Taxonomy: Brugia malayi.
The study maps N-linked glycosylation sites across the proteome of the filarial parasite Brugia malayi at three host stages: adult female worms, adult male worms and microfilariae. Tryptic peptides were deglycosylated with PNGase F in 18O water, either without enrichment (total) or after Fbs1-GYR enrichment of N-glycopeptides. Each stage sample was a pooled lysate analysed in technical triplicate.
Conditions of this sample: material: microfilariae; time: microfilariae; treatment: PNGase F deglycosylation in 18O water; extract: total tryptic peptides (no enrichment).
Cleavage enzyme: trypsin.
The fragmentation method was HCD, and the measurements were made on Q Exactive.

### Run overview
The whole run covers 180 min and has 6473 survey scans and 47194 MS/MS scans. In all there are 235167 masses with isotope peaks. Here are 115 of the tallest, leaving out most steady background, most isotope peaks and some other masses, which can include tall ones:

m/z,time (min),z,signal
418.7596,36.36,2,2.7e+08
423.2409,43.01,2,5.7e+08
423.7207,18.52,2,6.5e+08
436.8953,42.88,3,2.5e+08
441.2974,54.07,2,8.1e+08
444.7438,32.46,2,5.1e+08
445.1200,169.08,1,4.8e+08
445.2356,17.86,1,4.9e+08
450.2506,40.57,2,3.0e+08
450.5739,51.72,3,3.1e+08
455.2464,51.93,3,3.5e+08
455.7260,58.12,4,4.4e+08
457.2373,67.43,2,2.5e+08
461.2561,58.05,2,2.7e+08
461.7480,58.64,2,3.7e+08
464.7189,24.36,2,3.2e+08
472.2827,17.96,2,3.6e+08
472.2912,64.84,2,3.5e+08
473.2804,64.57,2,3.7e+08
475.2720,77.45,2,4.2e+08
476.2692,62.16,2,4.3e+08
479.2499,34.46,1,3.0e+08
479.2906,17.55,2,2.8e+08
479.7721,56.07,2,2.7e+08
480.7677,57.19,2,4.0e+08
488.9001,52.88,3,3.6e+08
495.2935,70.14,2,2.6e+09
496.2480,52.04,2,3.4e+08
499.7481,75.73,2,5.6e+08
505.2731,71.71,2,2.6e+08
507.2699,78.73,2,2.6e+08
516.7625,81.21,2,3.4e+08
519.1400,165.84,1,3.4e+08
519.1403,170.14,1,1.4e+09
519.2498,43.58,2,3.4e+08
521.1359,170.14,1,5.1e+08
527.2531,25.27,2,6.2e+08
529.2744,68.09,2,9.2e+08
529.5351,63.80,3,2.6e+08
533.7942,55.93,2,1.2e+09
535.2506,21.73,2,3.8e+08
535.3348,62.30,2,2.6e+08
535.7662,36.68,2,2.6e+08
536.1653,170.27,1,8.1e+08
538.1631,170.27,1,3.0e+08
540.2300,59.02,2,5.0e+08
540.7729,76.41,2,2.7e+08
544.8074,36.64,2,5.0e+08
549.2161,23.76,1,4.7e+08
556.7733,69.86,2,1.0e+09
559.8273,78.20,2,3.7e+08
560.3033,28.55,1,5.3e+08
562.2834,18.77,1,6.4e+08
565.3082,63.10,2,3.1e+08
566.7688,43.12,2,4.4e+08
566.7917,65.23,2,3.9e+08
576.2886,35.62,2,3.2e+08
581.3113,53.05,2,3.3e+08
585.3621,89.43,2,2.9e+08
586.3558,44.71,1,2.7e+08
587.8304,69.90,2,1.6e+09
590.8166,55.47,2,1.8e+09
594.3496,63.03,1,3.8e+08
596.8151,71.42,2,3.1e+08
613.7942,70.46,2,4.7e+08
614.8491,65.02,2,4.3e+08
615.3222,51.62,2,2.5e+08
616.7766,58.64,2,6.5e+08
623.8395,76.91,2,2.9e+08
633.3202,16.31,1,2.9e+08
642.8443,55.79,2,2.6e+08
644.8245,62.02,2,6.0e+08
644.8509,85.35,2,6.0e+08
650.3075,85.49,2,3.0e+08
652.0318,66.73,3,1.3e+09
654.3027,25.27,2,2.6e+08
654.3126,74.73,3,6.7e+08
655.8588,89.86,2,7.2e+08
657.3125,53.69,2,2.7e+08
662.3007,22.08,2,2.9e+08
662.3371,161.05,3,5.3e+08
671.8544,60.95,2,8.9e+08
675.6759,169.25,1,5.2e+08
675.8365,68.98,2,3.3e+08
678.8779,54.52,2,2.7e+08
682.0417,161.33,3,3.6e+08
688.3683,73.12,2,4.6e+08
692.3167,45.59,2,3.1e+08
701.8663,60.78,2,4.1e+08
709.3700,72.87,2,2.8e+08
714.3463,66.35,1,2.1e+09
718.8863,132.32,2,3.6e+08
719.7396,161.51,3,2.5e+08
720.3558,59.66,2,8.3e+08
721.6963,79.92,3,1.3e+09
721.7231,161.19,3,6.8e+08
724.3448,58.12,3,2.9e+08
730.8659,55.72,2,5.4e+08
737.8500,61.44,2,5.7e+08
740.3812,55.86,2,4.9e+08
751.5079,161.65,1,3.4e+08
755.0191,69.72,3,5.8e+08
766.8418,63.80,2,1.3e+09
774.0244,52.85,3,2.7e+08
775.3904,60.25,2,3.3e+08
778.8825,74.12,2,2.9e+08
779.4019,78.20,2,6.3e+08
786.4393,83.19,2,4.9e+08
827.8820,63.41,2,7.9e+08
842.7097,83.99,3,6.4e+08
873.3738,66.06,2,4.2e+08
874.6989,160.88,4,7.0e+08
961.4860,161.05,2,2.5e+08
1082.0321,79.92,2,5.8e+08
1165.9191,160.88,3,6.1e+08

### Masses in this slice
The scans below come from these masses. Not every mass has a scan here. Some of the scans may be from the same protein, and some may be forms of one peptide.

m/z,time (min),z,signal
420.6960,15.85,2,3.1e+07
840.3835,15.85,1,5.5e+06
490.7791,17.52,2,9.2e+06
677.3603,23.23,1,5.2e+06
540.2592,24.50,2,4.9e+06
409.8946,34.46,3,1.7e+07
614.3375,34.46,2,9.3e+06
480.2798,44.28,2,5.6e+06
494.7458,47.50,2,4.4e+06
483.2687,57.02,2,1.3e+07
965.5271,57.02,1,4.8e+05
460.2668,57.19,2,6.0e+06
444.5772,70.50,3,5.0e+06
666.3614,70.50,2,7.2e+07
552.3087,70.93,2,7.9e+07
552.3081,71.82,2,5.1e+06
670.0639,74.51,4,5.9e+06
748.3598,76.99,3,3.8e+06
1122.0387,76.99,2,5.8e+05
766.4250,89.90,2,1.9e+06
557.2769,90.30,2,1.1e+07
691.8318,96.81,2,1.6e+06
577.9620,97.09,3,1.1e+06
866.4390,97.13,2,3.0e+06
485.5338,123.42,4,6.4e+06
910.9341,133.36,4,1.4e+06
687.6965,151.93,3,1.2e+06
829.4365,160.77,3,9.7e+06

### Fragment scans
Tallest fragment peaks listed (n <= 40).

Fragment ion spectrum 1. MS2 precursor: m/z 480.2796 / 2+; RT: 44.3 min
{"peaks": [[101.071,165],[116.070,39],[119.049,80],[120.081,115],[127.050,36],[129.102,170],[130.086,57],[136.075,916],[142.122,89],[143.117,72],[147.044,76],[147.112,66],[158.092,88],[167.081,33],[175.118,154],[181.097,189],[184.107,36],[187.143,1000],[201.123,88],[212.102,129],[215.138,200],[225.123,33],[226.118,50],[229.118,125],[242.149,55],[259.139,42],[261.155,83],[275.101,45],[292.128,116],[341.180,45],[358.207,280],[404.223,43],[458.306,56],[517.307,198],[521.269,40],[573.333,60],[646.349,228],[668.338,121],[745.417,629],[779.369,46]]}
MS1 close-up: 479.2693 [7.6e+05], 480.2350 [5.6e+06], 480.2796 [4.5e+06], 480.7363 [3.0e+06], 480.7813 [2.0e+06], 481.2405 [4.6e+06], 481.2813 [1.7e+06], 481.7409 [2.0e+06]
Proposed peptide: TIVELQTR [almost certain]
Marked peaks:
imm(Q) 101.071
y1-NH3 158.092
y1 175.118
a2 187.143
VE-CO internal 201.123
b2 215.138
VE internal 229.118
LQ internal 242.149
y2-NH3 259.139
y3 404.223
y4 517.307
y5 646.349
y6 745.417

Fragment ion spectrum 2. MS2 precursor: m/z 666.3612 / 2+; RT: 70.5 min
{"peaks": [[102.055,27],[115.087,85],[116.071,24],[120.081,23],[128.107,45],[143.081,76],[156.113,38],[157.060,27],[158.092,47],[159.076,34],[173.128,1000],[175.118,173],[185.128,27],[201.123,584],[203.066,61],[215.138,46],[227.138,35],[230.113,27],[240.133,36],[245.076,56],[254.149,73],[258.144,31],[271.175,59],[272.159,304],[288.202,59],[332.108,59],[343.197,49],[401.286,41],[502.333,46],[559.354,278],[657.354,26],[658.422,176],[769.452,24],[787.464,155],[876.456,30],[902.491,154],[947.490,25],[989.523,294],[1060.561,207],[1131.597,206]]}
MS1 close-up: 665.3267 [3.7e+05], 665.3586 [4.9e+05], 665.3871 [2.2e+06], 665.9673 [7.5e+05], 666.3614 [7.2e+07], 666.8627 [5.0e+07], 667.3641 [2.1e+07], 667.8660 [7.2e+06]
Proposed peptide: SLAASDEVGTILR [almost certain]
Marked peaks:
imm(E) 102.055
AA-CO internal 115.087
AA internal 143.081
y1-NH3 158.092
AS internal 159.076
a2 173.128
y1 175.118
LA internal 185.128
b2 201.123
SD internal 203.066
TI internal 215.138
AAS internal 230.113
VGT-H2O internal 240.133
DE internal 245.076
b3-H2O 254.149
VGT internal 258.144
y2-NH3 271.175
b3 272.159
y2 288.202
SDE internal 332.108
b4 343.197
y3 401.286
y4 502.333
y5 559.354
prec-H2O^2 657.354
y6 658.422
y7-H2O 769.452
y7 787.464
y8 902.491
y9 989.523
y10 1060.561
y11 1131.597

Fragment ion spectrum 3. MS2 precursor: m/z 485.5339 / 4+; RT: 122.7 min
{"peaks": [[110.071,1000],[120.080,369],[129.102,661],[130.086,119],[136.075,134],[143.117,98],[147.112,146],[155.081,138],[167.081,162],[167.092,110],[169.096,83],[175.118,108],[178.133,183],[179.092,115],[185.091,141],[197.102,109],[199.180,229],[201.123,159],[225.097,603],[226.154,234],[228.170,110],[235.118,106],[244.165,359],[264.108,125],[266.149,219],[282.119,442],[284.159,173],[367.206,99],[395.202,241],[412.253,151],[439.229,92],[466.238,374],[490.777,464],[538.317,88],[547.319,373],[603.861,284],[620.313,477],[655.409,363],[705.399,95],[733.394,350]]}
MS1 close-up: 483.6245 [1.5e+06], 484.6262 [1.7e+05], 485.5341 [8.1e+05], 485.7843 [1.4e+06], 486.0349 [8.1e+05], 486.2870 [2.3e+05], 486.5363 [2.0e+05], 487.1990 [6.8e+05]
Proposed peptide: SHGIAPGILLTSHPSVKPK [almost certain]
Marked peaks:
imm(H) 110.071
y1-H2O 129.102
y1-NH3 130.086
y1 147.112
PG internal 155.081
PS-H2O internal 167.081
AP internal 169.096
PS internal 185.091
a2 197.102
b2 225.097
y2-H2O 226.154
VK internal 228.170
HP internal 235.118
y2 244.165
b3-H2O 264.108
PSV-H2O internal 266.149
b3 282.119
PSV internal 284.159
a4 367.206
b4 395.202
PSVK internal 412.253
LTSH internal 439.229
b5 466.238
y9^2 490.777
y10-H2O^2 538.317
y10^2 547.319
y11^2 603.861
b7 620.313
y6 655.409
a8 705.399
b8 733.394

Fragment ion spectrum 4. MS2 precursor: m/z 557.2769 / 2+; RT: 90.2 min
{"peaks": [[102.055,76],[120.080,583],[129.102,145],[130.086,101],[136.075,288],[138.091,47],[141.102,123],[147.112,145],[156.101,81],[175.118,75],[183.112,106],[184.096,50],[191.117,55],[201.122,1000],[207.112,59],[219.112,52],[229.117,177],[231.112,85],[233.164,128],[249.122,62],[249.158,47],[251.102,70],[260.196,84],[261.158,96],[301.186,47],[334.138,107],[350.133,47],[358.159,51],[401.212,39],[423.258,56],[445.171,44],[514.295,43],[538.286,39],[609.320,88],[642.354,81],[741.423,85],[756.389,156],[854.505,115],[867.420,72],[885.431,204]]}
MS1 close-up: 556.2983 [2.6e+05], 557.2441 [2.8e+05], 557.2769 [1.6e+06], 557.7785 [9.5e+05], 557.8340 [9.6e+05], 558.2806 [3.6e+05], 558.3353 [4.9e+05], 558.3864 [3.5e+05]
Proposed peptide: DLEFADYLK [almost certain]
Marked peaks:
imm(E) 102.055
imm(F) 120.080
y1-H2O 129.102
y1-NH3 130.086
imm(Y) 136.075
y1 147.112
FA-CO internal 191.117
a2 201.122
FA internal 219.112
b2 229.117
y2 260.196
FAD internal 334.138
ADY internal 350.133
b3 358.159
y3 423.258
y4 538.286
y5 609.320
y6 756.389
y7-H2O 867.420
y7 885.431

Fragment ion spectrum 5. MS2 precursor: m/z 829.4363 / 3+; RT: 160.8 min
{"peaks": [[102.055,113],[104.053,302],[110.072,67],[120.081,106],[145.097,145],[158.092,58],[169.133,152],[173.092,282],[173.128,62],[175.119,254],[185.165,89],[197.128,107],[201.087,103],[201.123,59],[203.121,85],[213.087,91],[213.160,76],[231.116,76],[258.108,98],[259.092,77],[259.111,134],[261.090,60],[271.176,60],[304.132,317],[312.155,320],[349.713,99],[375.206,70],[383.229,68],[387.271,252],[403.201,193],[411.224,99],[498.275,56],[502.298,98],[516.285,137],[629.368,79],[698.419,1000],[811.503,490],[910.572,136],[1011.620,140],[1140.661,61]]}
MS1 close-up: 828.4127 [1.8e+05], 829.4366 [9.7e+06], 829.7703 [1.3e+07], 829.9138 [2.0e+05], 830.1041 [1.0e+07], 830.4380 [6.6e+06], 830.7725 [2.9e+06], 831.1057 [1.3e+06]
Proposed peptide: TAMVILAEGAEEMETVIPVDVLR [almost certain]
Marked peaks:
imm(E) 102.055
imm(M) 104.053
a2 145.097
y1-NH3 158.092
PV-CO internal 169.133
b2 173.092
TV-CO internal 173.128
y1 175.119
VI-CO internal 185.165
PV internal 197.128
AE internal 201.087
TV internal 201.123
MV-CO internal 203.121
VI internal 213.160
MV internal 231.116
AEG internal 258.108
EE internal 259.092
EM internal 261.090
y2-NH3 271.176
b3 304.132
PVD internal 312.155
y6^2 349.713
a4 375.206
y3 387.271
b4 403.201
PVDV internal 411.224
b5-H2O 498.275
y4 502.298
b5 516.285
b6 629.368
y6 698.419
y7 811.503
y8 910.572
y9 1011.620
y10 1140.661

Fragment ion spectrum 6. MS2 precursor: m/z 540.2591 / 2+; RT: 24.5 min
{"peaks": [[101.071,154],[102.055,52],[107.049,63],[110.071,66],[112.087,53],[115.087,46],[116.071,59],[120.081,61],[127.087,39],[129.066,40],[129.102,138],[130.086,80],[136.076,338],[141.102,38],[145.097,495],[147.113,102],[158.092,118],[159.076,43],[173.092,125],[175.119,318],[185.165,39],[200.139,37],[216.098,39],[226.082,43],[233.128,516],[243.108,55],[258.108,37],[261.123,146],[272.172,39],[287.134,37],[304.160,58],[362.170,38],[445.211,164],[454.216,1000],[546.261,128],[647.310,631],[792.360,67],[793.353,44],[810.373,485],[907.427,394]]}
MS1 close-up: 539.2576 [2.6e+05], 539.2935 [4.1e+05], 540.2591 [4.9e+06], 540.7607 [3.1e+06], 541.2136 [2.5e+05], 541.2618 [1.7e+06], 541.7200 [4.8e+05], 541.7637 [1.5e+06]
Proposed peptide: TAPYTNQER [almost certain]
Marked peaks:
imm(Q) 101.071
imm(E) 102.055
imm(R-NH3) 112.087
imm(Y) 136.076
a2 145.097
y1-NH3 158.092
b2 173.092
y1 175.119
TN internal 216.098
PY-CO internal 233.128
NQ internal 243.108
QE internal 258.108
PY internal 261.123
y2-NH3 287.134
y2 304.160
PYT internal 362.170
y7-H2O^2 445.211
y7^2 454.216
y4 546.261
y5 647.310
y6-H2O 792.360
y6-NH3 793.353
y6 810.373
y7 907.427

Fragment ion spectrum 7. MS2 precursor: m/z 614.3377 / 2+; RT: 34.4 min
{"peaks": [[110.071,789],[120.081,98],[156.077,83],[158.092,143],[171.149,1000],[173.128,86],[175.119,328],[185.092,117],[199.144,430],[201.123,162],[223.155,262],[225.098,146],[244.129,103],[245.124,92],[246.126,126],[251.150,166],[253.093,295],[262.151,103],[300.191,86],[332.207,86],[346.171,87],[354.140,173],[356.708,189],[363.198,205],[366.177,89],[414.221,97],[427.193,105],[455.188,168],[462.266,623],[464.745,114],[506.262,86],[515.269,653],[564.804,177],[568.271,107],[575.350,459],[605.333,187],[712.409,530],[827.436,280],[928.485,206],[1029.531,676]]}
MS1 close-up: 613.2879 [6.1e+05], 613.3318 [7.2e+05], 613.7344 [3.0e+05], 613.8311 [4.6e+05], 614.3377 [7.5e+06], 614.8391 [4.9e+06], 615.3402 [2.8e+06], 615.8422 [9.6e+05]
Proposed peptide: VVTTDHIVTSR [almost certain]
Marked peaks:
imm(H) 110.071
y1-NH3 158.092
a2 171.149
VT-CO internal 173.128
y1 175.119
b2 199.144
VT internal 201.123
HI-CO internal 223.155
DH-CO internal 225.098
y2-NH3 245.124
HI internal 251.150
DH internal 253.093
y2 262.151
b3 300.191
y3-NH3 346.171
TDH internal 354.140
y6^2 356.708
y3 363.198
DHI internal 366.177
y7^2 414.221
TTDH internal 455.188
y4 462.266
y8^2 464.745
y9-H2O^2 506.262
y9^2 515.269
y10^2 564.804
y5 575.350
prec-H2O^2 605.333
y6 712.409
y7 827.436
y8 928.485
y9 1029.531

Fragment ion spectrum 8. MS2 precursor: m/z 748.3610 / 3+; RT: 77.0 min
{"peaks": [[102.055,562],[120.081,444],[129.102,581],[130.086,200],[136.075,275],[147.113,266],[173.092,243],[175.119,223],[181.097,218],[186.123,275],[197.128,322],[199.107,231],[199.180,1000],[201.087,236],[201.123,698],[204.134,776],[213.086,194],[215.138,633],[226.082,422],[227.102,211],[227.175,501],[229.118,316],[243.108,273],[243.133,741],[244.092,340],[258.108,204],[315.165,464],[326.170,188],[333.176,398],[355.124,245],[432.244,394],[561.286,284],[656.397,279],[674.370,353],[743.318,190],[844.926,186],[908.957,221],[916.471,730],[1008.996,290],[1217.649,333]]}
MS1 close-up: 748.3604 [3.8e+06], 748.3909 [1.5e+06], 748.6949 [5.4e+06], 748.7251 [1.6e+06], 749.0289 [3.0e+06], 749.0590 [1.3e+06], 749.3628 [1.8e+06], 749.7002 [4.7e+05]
Proposed peptide: IEANEGEIEENVNQLEVEGK [highly likely]
Marked peaks:
imm(E) 102.055
y1-H2O 129.102
y1-NH3 130.086
y1 147.113
y2-H2O 186.123
y2 204.134
a2 215.138
b2 243.133
y3-H2O 315.165
y3 333.176
y4 432.244
y5 561.286
y6 674.370
b7 743.318
y8 916.471

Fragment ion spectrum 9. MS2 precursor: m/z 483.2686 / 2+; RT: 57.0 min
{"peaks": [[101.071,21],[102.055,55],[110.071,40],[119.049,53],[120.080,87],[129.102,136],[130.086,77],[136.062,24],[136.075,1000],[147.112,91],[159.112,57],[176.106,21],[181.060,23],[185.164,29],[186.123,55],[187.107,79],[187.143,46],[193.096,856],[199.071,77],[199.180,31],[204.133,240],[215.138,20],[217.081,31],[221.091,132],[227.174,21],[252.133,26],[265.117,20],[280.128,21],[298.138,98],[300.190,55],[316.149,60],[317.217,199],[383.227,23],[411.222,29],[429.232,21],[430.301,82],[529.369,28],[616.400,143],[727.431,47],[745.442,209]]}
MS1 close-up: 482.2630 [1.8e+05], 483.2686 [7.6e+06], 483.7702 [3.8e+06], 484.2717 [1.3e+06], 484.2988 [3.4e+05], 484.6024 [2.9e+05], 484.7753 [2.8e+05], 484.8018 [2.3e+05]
Proposed peptide: GYESVILGK [almost certain]
Marked peaks:
imm(E) 102.055
y1-H2O 129.102
y1-NH3 130.086
imm(Y) 136.075
y1 147.112
y2-H2O 186.123
y2-NH3 187.107
a2 193.096
ES-H2O internal 199.071
IL-CO internal 199.180
y2 204.133
ES internal 217.081
b2 221.091
IL internal 227.174
ESV-H2O internal 298.138
y3-NH3 300.190
ESV internal 316.149
y3 317.217
ESVI internal 429.232
y4 430.301
y5 529.369
y6 616.400
y7-H2O 727.431
y7 745.442

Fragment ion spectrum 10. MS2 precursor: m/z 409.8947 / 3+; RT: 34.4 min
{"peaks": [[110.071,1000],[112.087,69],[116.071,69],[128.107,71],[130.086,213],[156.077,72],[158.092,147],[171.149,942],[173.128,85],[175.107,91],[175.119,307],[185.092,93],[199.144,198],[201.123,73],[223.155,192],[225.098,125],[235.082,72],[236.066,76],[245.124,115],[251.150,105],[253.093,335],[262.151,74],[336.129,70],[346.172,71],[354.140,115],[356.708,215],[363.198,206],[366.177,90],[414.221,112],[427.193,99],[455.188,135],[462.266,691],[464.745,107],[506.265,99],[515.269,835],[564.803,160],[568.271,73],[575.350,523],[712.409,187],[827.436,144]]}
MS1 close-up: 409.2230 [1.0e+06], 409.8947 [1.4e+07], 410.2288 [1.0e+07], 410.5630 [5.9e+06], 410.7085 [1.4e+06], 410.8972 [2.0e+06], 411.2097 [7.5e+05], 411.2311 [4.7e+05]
Same neutral mass as scan 7, at another charge and at about the same time. Recurring here: that scan's y5, y6, y6^2, y7, y7^2, y8^2, y9^2 and y10^2.
Proposed peptide: VVTTDHIVTSR [almost certain]
Marked peaks:
imm(H) 110.071
imm(R-NH3) 112.087
y1-NH3 158.092
a2 171.149
VT-CO internal 173.128
y1 175.119
b2 199.144
VT internal 201.123
HI-CO internal 223.155
DH-CO internal 225.098
y2-NH3 245.124
HI internal 251.150
DH internal 253.093
y2 262.151
TDH-H2O internal 336.129
y3-NH3 346.172
TDH internal 354.140
y6^2 356.708
y3 363.198
DHI internal 366.177
y7^2 414.221
TTDH internal 455.188
y4 462.266
y8^2 464.745
y9-H2O^2 506.265
y9^2 515.269
y10^2 564.803
y5 575.350
y6 712.409
y7 827.436

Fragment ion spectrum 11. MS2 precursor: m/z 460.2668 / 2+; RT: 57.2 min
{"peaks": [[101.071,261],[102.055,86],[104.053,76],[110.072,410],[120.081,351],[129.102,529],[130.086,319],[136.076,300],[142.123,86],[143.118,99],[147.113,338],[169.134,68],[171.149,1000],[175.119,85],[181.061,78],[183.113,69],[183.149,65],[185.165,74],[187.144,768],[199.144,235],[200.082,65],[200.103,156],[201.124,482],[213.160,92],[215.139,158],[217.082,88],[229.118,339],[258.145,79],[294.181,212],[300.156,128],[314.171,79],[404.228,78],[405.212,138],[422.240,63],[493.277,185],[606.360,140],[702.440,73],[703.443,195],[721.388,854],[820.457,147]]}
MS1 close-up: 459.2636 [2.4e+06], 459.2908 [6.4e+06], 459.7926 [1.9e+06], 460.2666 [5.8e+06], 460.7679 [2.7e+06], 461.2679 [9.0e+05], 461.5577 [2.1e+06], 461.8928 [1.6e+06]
Proposed peptide: VVDLAQFK [almost certain]
Marked peaks:
imm(Q) 101.071
imm(F) 120.081
y1-H2O 129.102
y1-NH3 130.086
y1 147.113
a2 171.149
b2 199.144
AQ internal 200.103
DL-CO internal 201.124
DL internal 229.118
y2 294.181
DLA internal 300.156
b3 314.171
y3-H2O 404.228
y3-NH3 405.212
y3 422.240
y4 493.277
y5 606.360
y6 721.388
y7 820.457

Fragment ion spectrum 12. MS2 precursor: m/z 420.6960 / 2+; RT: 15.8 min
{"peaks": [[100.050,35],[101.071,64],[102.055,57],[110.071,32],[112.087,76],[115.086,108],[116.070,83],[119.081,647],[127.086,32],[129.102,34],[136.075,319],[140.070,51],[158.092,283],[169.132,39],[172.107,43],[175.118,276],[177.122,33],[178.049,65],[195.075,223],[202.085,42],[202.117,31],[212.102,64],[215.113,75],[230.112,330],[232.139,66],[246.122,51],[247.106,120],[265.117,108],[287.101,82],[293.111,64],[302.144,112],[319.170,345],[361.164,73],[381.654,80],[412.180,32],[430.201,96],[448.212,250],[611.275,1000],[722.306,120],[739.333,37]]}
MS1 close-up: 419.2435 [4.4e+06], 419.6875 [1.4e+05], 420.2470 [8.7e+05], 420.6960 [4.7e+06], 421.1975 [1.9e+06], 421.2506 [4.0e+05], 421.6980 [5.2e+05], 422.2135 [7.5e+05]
Proposed peptide: TQYESGR [almost certain]
Marked peaks:
imm(Q) 101.071
imm(E) 102.055
imm(R-NH3) 112.087
imm(Y) 136.075
y1-NH3 158.092
y1 175.118
a2 202.117
b2-H2O 212.102
y2-NH3 215.113
b2 230.112
y2 232.139
YE-CO internal 265.117
YE internal 293.111
y3-NH3 302.144
y3 319.170
y6-H2O^2 361.164
prec-NH3^2 412.180
y4-H2O 430.201
y4 448.212
y5 611.275
y6-NH3 722.306
y6 739.333

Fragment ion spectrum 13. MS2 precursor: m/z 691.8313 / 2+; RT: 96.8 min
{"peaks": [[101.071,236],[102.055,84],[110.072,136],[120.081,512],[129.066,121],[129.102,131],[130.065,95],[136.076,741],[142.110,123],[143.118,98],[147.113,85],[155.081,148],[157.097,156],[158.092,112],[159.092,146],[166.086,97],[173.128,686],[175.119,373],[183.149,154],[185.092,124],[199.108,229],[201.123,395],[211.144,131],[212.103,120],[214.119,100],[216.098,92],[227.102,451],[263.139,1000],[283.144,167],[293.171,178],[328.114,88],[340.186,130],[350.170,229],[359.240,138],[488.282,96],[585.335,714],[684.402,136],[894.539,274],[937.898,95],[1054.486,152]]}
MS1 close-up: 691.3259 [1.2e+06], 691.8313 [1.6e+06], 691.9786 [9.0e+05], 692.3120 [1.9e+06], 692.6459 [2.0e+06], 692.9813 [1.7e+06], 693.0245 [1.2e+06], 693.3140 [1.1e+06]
Proposed peptide: GATVDYLEDLMR [less likely]; or TKRQIGAC(cam)C(cam)C(cam)K isolated at M+1 [less likely]
Different peptides fit this precursor.
Marked peaks, assuming the first:
a2 101.071
imm(E) 102.055
b2 129.066
imm(Y) 136.076
y1-NH3 158.092
y1 175.119
b3-H2O 212.103
y8 1054.486

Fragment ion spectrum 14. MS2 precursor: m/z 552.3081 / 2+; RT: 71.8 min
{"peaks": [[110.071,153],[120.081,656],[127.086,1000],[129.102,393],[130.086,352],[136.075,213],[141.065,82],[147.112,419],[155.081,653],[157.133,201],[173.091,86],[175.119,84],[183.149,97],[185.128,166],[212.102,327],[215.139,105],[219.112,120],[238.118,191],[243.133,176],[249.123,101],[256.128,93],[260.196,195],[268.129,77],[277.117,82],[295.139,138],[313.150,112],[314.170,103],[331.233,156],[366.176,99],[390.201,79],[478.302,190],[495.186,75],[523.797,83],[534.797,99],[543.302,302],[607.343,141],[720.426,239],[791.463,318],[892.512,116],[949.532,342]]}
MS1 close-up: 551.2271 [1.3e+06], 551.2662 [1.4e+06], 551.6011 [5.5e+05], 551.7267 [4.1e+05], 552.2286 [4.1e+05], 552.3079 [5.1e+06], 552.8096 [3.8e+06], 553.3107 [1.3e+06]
Proposed peptide: GPGTALEFALK [almost certain]
Marked peaks:
imm(F) 120.081
a2 127.086
y1-H2O 129.102
y1-NH3 130.086
y1 147.112
b2 155.081
AL-CO internal 157.133
TA internal 173.091
AL internal 185.128
b3 212.102
LE-CO internal 215.139
FA internal 219.112
PGT-H2O internal 238.118
LE internal 243.133
EF-CO internal 249.123
PGT internal 256.128
y2 260.196
EF internal 277.117
b4-H2O 295.139
b4 313.150
ALE internal 314.170
y3 331.233
b5-H2O 366.176
LEF internal 390.201
y4 478.302
y10^2 523.797
prec-H2O^2 543.302
y5 607.343
y6 720.426
y7 791.463
y8 892.512
y9 949.532

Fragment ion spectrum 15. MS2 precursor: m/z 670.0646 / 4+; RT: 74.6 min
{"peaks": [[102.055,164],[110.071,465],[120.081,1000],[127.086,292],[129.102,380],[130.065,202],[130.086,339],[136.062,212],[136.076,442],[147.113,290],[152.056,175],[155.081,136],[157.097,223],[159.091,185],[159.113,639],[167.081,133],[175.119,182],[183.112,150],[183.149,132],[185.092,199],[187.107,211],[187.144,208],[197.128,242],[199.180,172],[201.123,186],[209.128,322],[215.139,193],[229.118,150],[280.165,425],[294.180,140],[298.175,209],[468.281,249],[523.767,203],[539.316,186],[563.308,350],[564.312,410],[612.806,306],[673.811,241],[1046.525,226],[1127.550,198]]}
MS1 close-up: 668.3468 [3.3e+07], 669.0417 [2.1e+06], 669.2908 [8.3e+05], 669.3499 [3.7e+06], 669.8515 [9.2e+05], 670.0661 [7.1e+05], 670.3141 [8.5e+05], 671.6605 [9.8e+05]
Proposed peptide: not identified

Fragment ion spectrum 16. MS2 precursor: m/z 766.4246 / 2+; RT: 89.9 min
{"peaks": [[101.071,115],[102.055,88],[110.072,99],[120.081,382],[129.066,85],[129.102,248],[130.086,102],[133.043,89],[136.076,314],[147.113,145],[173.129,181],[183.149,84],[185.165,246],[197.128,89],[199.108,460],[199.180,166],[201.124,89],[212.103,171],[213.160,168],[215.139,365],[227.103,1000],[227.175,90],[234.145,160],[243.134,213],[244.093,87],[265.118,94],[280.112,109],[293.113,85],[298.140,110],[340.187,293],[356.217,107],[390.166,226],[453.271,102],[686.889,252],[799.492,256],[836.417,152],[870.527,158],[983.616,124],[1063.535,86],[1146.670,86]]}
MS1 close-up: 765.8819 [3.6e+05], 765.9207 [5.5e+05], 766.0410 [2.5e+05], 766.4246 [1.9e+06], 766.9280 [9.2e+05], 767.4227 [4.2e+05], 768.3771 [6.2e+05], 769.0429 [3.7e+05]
Proposed peptide: EILIINPNYLSDK [more likely than not]
Marked peaks:
a1 102.055
y1-H2O 129.102
y1-NH3 130.086
imm(Y) 136.076
y1 147.113
a2 215.139
b2 243.134
b3 356.217
y7 836.417
y9 1063.535

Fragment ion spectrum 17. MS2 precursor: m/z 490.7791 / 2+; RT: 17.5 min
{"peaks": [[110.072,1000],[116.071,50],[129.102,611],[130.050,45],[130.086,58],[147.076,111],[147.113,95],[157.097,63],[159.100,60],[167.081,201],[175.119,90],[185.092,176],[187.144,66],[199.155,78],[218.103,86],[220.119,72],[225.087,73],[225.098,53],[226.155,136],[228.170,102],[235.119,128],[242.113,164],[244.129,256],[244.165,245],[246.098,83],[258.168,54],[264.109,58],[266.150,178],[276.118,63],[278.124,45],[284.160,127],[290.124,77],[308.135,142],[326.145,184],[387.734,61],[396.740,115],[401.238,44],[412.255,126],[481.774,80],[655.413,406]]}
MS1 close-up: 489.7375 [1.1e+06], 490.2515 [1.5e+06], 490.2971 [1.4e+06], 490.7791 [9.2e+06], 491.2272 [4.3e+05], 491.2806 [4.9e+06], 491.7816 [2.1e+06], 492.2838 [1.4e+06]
Relative to scan 3, the neutral mass is about 958.56 Da lighter. Shared peaks include that scan's y1, y2 and y6.
Proposed peptide: TSHPSVKPK [almost certain]
Marked peaks:
imm(H) 110.072
y1-H2O 129.102
y1-NH3 130.086
y1 147.113
PS-CO internal 157.097
PS-H2O internal 167.081
PS internal 185.092
SH internal 225.098
y2-H2O 226.155
VK internal 228.170
HP internal 235.119
y2 244.165
PSV-H2O internal 266.150
PSV internal 284.160
b3-H2O 308.135
b3 326.145
y7-H2O^2 387.734
y7^2 396.740
PSVK internal 412.255
prec-H2O^2 481.774
y6 655.413

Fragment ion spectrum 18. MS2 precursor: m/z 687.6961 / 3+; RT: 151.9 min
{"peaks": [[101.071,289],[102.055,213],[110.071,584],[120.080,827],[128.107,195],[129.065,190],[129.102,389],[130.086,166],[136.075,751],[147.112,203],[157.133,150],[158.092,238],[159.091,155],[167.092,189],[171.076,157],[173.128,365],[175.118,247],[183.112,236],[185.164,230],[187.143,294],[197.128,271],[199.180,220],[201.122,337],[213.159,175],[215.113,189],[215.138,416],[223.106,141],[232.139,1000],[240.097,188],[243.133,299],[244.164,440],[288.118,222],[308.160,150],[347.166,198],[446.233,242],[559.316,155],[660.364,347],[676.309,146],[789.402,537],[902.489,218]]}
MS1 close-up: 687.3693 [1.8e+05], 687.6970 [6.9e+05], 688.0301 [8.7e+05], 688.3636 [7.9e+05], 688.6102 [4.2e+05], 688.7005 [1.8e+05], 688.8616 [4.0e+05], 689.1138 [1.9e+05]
Proposed peptide: VTTSTADILEQLETIVDGR [almost certain]
Marked peaks:
imm(Q) 101.071
imm(E) 102.055
y1-NH3 158.092
a2 173.128
y1 175.118
b2-H2O 183.112
b2 201.122
y2-NH3 215.113
y2 232.139
TAD internal 288.118
y3 347.166
y4 446.233
y5 559.316
y6 660.364
b7 676.309
b8 789.402

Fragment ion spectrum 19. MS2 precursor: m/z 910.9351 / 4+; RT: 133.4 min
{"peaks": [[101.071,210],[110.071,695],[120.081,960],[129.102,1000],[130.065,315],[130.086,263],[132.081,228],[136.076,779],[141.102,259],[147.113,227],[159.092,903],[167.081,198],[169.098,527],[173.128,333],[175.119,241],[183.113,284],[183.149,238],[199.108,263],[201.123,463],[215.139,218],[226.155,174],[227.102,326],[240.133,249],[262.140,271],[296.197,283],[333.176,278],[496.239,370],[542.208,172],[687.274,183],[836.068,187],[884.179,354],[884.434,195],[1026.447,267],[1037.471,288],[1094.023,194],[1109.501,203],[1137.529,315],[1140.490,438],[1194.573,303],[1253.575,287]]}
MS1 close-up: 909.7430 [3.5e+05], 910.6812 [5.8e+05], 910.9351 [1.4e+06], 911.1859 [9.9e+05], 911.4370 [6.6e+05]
Proposed peptide: LSLPSSDYHYNVDKPEEDALIINDTWQYADK isolated at M+1 [highly likely]
Marked peaks:
imm(Q) 101.071
imm(H) 110.071
y1-H2O 129.102
y1-NH3 130.086
imm(Y) 136.076
y1 147.113
imm(W) 159.092
a2 173.128
b2-H2O 183.113
PE-CO internal 199.108
b2 201.123
KP internal 226.155
PE internal 227.102
y2 262.140
b3-H2O 296.197
y3 333.176
y4 496.239
PEEDA internal 542.208
PSSDYH internal 687.274
y8 1026.447
y28^3 1109.501
b20^2 1137.529
y9 1140.490
y10 1253.575

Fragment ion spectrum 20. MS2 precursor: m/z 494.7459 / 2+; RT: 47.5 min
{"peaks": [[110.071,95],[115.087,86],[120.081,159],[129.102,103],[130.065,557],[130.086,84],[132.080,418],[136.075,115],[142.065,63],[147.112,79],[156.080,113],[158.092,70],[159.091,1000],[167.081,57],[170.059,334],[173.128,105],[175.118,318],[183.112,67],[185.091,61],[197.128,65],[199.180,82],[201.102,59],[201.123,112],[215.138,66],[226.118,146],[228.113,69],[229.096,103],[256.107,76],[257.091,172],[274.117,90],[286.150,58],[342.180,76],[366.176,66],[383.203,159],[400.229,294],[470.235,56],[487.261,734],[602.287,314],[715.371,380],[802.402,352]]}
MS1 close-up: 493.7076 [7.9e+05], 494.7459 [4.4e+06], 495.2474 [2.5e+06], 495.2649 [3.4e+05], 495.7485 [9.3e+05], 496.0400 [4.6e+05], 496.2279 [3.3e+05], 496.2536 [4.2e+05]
Proposed peptide: WSLDSPQR [almost certain]
Marked peaks:
y1-NH3 158.092
imm(W) 159.091
SP-H2O internal 167.081
SL-CO internal 173.128
y1 175.118
SL-H2O internal 183.112
SP internal 185.091
SL internal 201.123
PQ internal 226.118
b2-H2O 256.107
b2 274.117
y2-NH3 286.150
y3-NH3 383.203
y3 400.229
y4-NH3 470.235
y4 487.261
y5 602.287
y6 715.371
y7 802.402

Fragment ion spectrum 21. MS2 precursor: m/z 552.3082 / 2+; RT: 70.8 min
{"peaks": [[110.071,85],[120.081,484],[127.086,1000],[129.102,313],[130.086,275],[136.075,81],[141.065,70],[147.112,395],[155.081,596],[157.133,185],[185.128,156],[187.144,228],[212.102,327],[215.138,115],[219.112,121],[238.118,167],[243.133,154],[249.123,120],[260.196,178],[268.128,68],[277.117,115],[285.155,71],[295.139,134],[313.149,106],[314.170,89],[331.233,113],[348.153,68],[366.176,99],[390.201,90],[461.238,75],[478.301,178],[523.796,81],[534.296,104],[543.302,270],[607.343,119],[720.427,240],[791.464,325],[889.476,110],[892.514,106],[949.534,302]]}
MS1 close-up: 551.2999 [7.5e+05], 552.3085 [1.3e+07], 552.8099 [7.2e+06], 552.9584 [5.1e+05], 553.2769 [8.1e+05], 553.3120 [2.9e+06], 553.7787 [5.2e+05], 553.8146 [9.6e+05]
Same precursor as scan 14. The peaks in common include that scan's y3, y4, y5, y6, y7, y8, y9 and y10^2.
Proposed peptide: GPGTALEFALK [almost certain]
Marked peaks:
imm(F) 120.081
a2 127.086
y1-H2O 129.102
y1-NH3 130.086
y1 147.112
b2 155.081
AL-CO internal 157.133
AL internal 185.128
b3 212.102
LE-CO internal 215.138
FA internal 219.112
LE internal 243.133
EF-CO internal 249.123
y2 260.196
EF internal 277.117
a4 285.155
b4-H2O 295.139
b4 313.149
ALE internal 314.170
y3 331.233
EFA internal 348.153
b5-H2O 366.176
LEF internal 390.201
ALEF internal 461.238
y4 478.301
y10^2 523.796
prec-H2O^2 543.302
y5 607.343
y6 720.427
y7 791.464
y8 892.514
y9 949.534

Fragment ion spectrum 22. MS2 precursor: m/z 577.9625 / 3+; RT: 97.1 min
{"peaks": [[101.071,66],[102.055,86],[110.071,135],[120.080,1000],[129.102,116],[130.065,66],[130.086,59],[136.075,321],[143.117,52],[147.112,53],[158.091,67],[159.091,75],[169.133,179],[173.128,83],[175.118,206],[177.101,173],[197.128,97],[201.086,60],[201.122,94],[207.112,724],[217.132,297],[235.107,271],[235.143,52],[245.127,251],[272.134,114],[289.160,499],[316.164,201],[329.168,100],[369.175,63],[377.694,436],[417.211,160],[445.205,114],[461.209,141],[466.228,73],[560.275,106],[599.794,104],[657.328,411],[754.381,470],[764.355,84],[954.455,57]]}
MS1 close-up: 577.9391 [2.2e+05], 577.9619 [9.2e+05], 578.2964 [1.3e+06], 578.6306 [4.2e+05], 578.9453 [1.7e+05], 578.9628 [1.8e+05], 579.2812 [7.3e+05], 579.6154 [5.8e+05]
Proposed peptide: SFLSVPFAEPPVGDNR [almost certain]
Marked peaks:
imm(E) 102.055
imm(F) 120.080
y1-NH3 158.091
VP-CO internal 169.133
LS-CO internal 173.128
y1 175.118
VP internal 197.128
AE internal 201.086
LS internal 201.122
a2 207.112
PF-CO internal 217.132
b2 235.107
PF internal 245.127
y2-NH3 272.134
y2 289.160
PFA internal 316.164
y6^2 329.168
PVGD internal 369.175
y7^2 377.694
b4-H2O 417.211
PFAE internal 445.205
y4 461.209
PPVGD internal 466.228
y5 560.275
y11^2 599.794
y6 657.328
y7 754.381
y9 954.455

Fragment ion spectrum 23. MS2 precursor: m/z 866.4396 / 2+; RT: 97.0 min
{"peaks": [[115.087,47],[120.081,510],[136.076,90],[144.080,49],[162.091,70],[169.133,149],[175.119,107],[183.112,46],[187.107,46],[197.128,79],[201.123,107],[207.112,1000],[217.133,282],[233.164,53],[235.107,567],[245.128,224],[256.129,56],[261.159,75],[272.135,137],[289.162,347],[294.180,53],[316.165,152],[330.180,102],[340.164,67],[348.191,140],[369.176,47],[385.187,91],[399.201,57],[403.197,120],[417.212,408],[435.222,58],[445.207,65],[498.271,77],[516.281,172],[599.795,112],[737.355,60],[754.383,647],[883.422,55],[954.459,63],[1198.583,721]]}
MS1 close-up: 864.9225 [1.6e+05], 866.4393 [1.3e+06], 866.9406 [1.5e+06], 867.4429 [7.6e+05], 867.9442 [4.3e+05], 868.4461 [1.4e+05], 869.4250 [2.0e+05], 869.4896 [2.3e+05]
The same neutral mass as scan 22, in a different charge state and at about the same time. The peaks in common include that scan's b2, y1, y2, y7, y9 and y11^2.
Proposed peptide: SFLSVPFAEPPVGDNR [almost certain]
Marked peaks:
imm(F) 120.081
VP-CO internal 169.133
y1 175.119
LS-H2O internal 183.112
SV internal 187.107
VP internal 197.128
LS internal 201.123
a2 207.112
PF-CO internal 217.133
FL-CO internal 233.164
b2 235.107
PF internal 245.128
FL internal 261.159
y2-NH3 272.135
y2 289.162
PPV internal 294.180
PFA internal 316.165
b3-H2O 330.180
b3 348.191
PVGD internal 369.176
b4-H2O 417.212
b4 435.222
PFAE internal 445.207
b5-H2O 516.281
y11^2 599.795
y7-NH3 737.355
y7 754.383
y8 883.422
y9 954.459
y11 1198.583

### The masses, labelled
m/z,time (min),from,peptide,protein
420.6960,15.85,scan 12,TQYESGR,D-lactate dehydratase (A0A0H5S602)
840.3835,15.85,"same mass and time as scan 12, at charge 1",TQYESGR,D-lactate dehydratase (A0A0H5S602)
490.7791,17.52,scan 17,TSHPSVKPK,D-lactate dehydratase (A0A0H5S602)
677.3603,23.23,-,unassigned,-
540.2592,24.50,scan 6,TAPYTNQER,Bma-ace-3
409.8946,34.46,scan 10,VVTTDHIVTSR,D-lactate dehydratase (A0A0H5S602)
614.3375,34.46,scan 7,VVTTDHIVTSR,D-lactate dehydratase (A0A0H5S602)
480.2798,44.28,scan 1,TIVELQTR,Bma-ace-3
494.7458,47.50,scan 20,WSLDSPQR,Bma-ace-3
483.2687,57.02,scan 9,GYESVILGK,Bma-ace-3
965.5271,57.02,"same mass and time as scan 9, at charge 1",GYESVILGK,Bma-ace-3
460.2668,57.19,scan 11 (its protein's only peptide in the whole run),VVDLAQFK,Bm2229 (A0A0K0J508) (rests on one peptide)
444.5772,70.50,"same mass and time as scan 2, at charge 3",SLAASDEVGTILR,D-lactate dehydratase (A0A0H5S602)
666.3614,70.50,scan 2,SLAASDEVGTILR,D-lactate dehydratase (A0A0H5S602)
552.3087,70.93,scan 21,GPGTALEFALK,D-lactate dehydratase (A0A0H5S602)
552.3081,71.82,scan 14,GPGTALEFALK,D-lactate dehydratase (A0A0H5S602)
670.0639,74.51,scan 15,unassigned,-
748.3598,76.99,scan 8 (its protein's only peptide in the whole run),IEANEGEIEENVNQLEVEGK,Bm7109 (A0A0K0JQZ0) (rests on one peptide)
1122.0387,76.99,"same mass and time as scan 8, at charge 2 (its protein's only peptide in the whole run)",IEANEGEIEENVNQLEVEGK,Bm7109 (A0A0K0JQZ0) (rests on one peptide)
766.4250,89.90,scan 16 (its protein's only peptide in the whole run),EILIINPNYLSDK (uncertain),"Glycine N-acyltransferase-like protein (A0A0I9N5B5), if the peptide is right (rests on one peptide)"
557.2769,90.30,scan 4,DLEFADYLK,Bma-ace-3
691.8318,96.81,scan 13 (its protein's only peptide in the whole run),GATVDYLEDLMR (only a guess),"Bm6831 (A0A0H5SFC3), if the peptide is right (rests on one peptide)"
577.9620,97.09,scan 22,SFLSVPFAEPPVGDNR,Bma-ace-3
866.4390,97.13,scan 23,SFLSVPFAEPPVGDNR,Bma-ace-3
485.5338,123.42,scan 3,SHGIAPGILLTSHPSVKPK,D-lactate dehydratase (A0A0H5S602)
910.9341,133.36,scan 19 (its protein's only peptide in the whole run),LSLPSSDYHYNVDKPEEDALIINDTWQYADK isolated at M+1,Glycine N-acyltransferase-like protein (A0A0I9N5B5) (rests on one peptide)
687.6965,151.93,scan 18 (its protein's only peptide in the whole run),VTTSTADILEQLETIVDGR,Bm2764 (A0A0I9NAT9) (rests on one peptide)
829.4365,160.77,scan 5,TAMVILAEGAEEMETVIPVDVLR,D-lactate dehydratase (A0A0H5S602)

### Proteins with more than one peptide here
- Scans 1, 4, 6, 9, 20, 22 and 23: 6 peptides of Carboxylic ester hydrolase (Bma-ace-3, A0A0H5S7R0). These scans cover residues 27-34, 40-48, 52-67, 254-261, 481-489 and 555-563 of its 593 residues.
- Scans 2, 3, 5, 7, 10, 12, 14, 17 and 21: 7 peptides of D-lactate dehydratase (Bm1804, A0A0H5S602). These scans cover residues 39-61, 114-133, 147-165 and 178-199 of its 221 residues.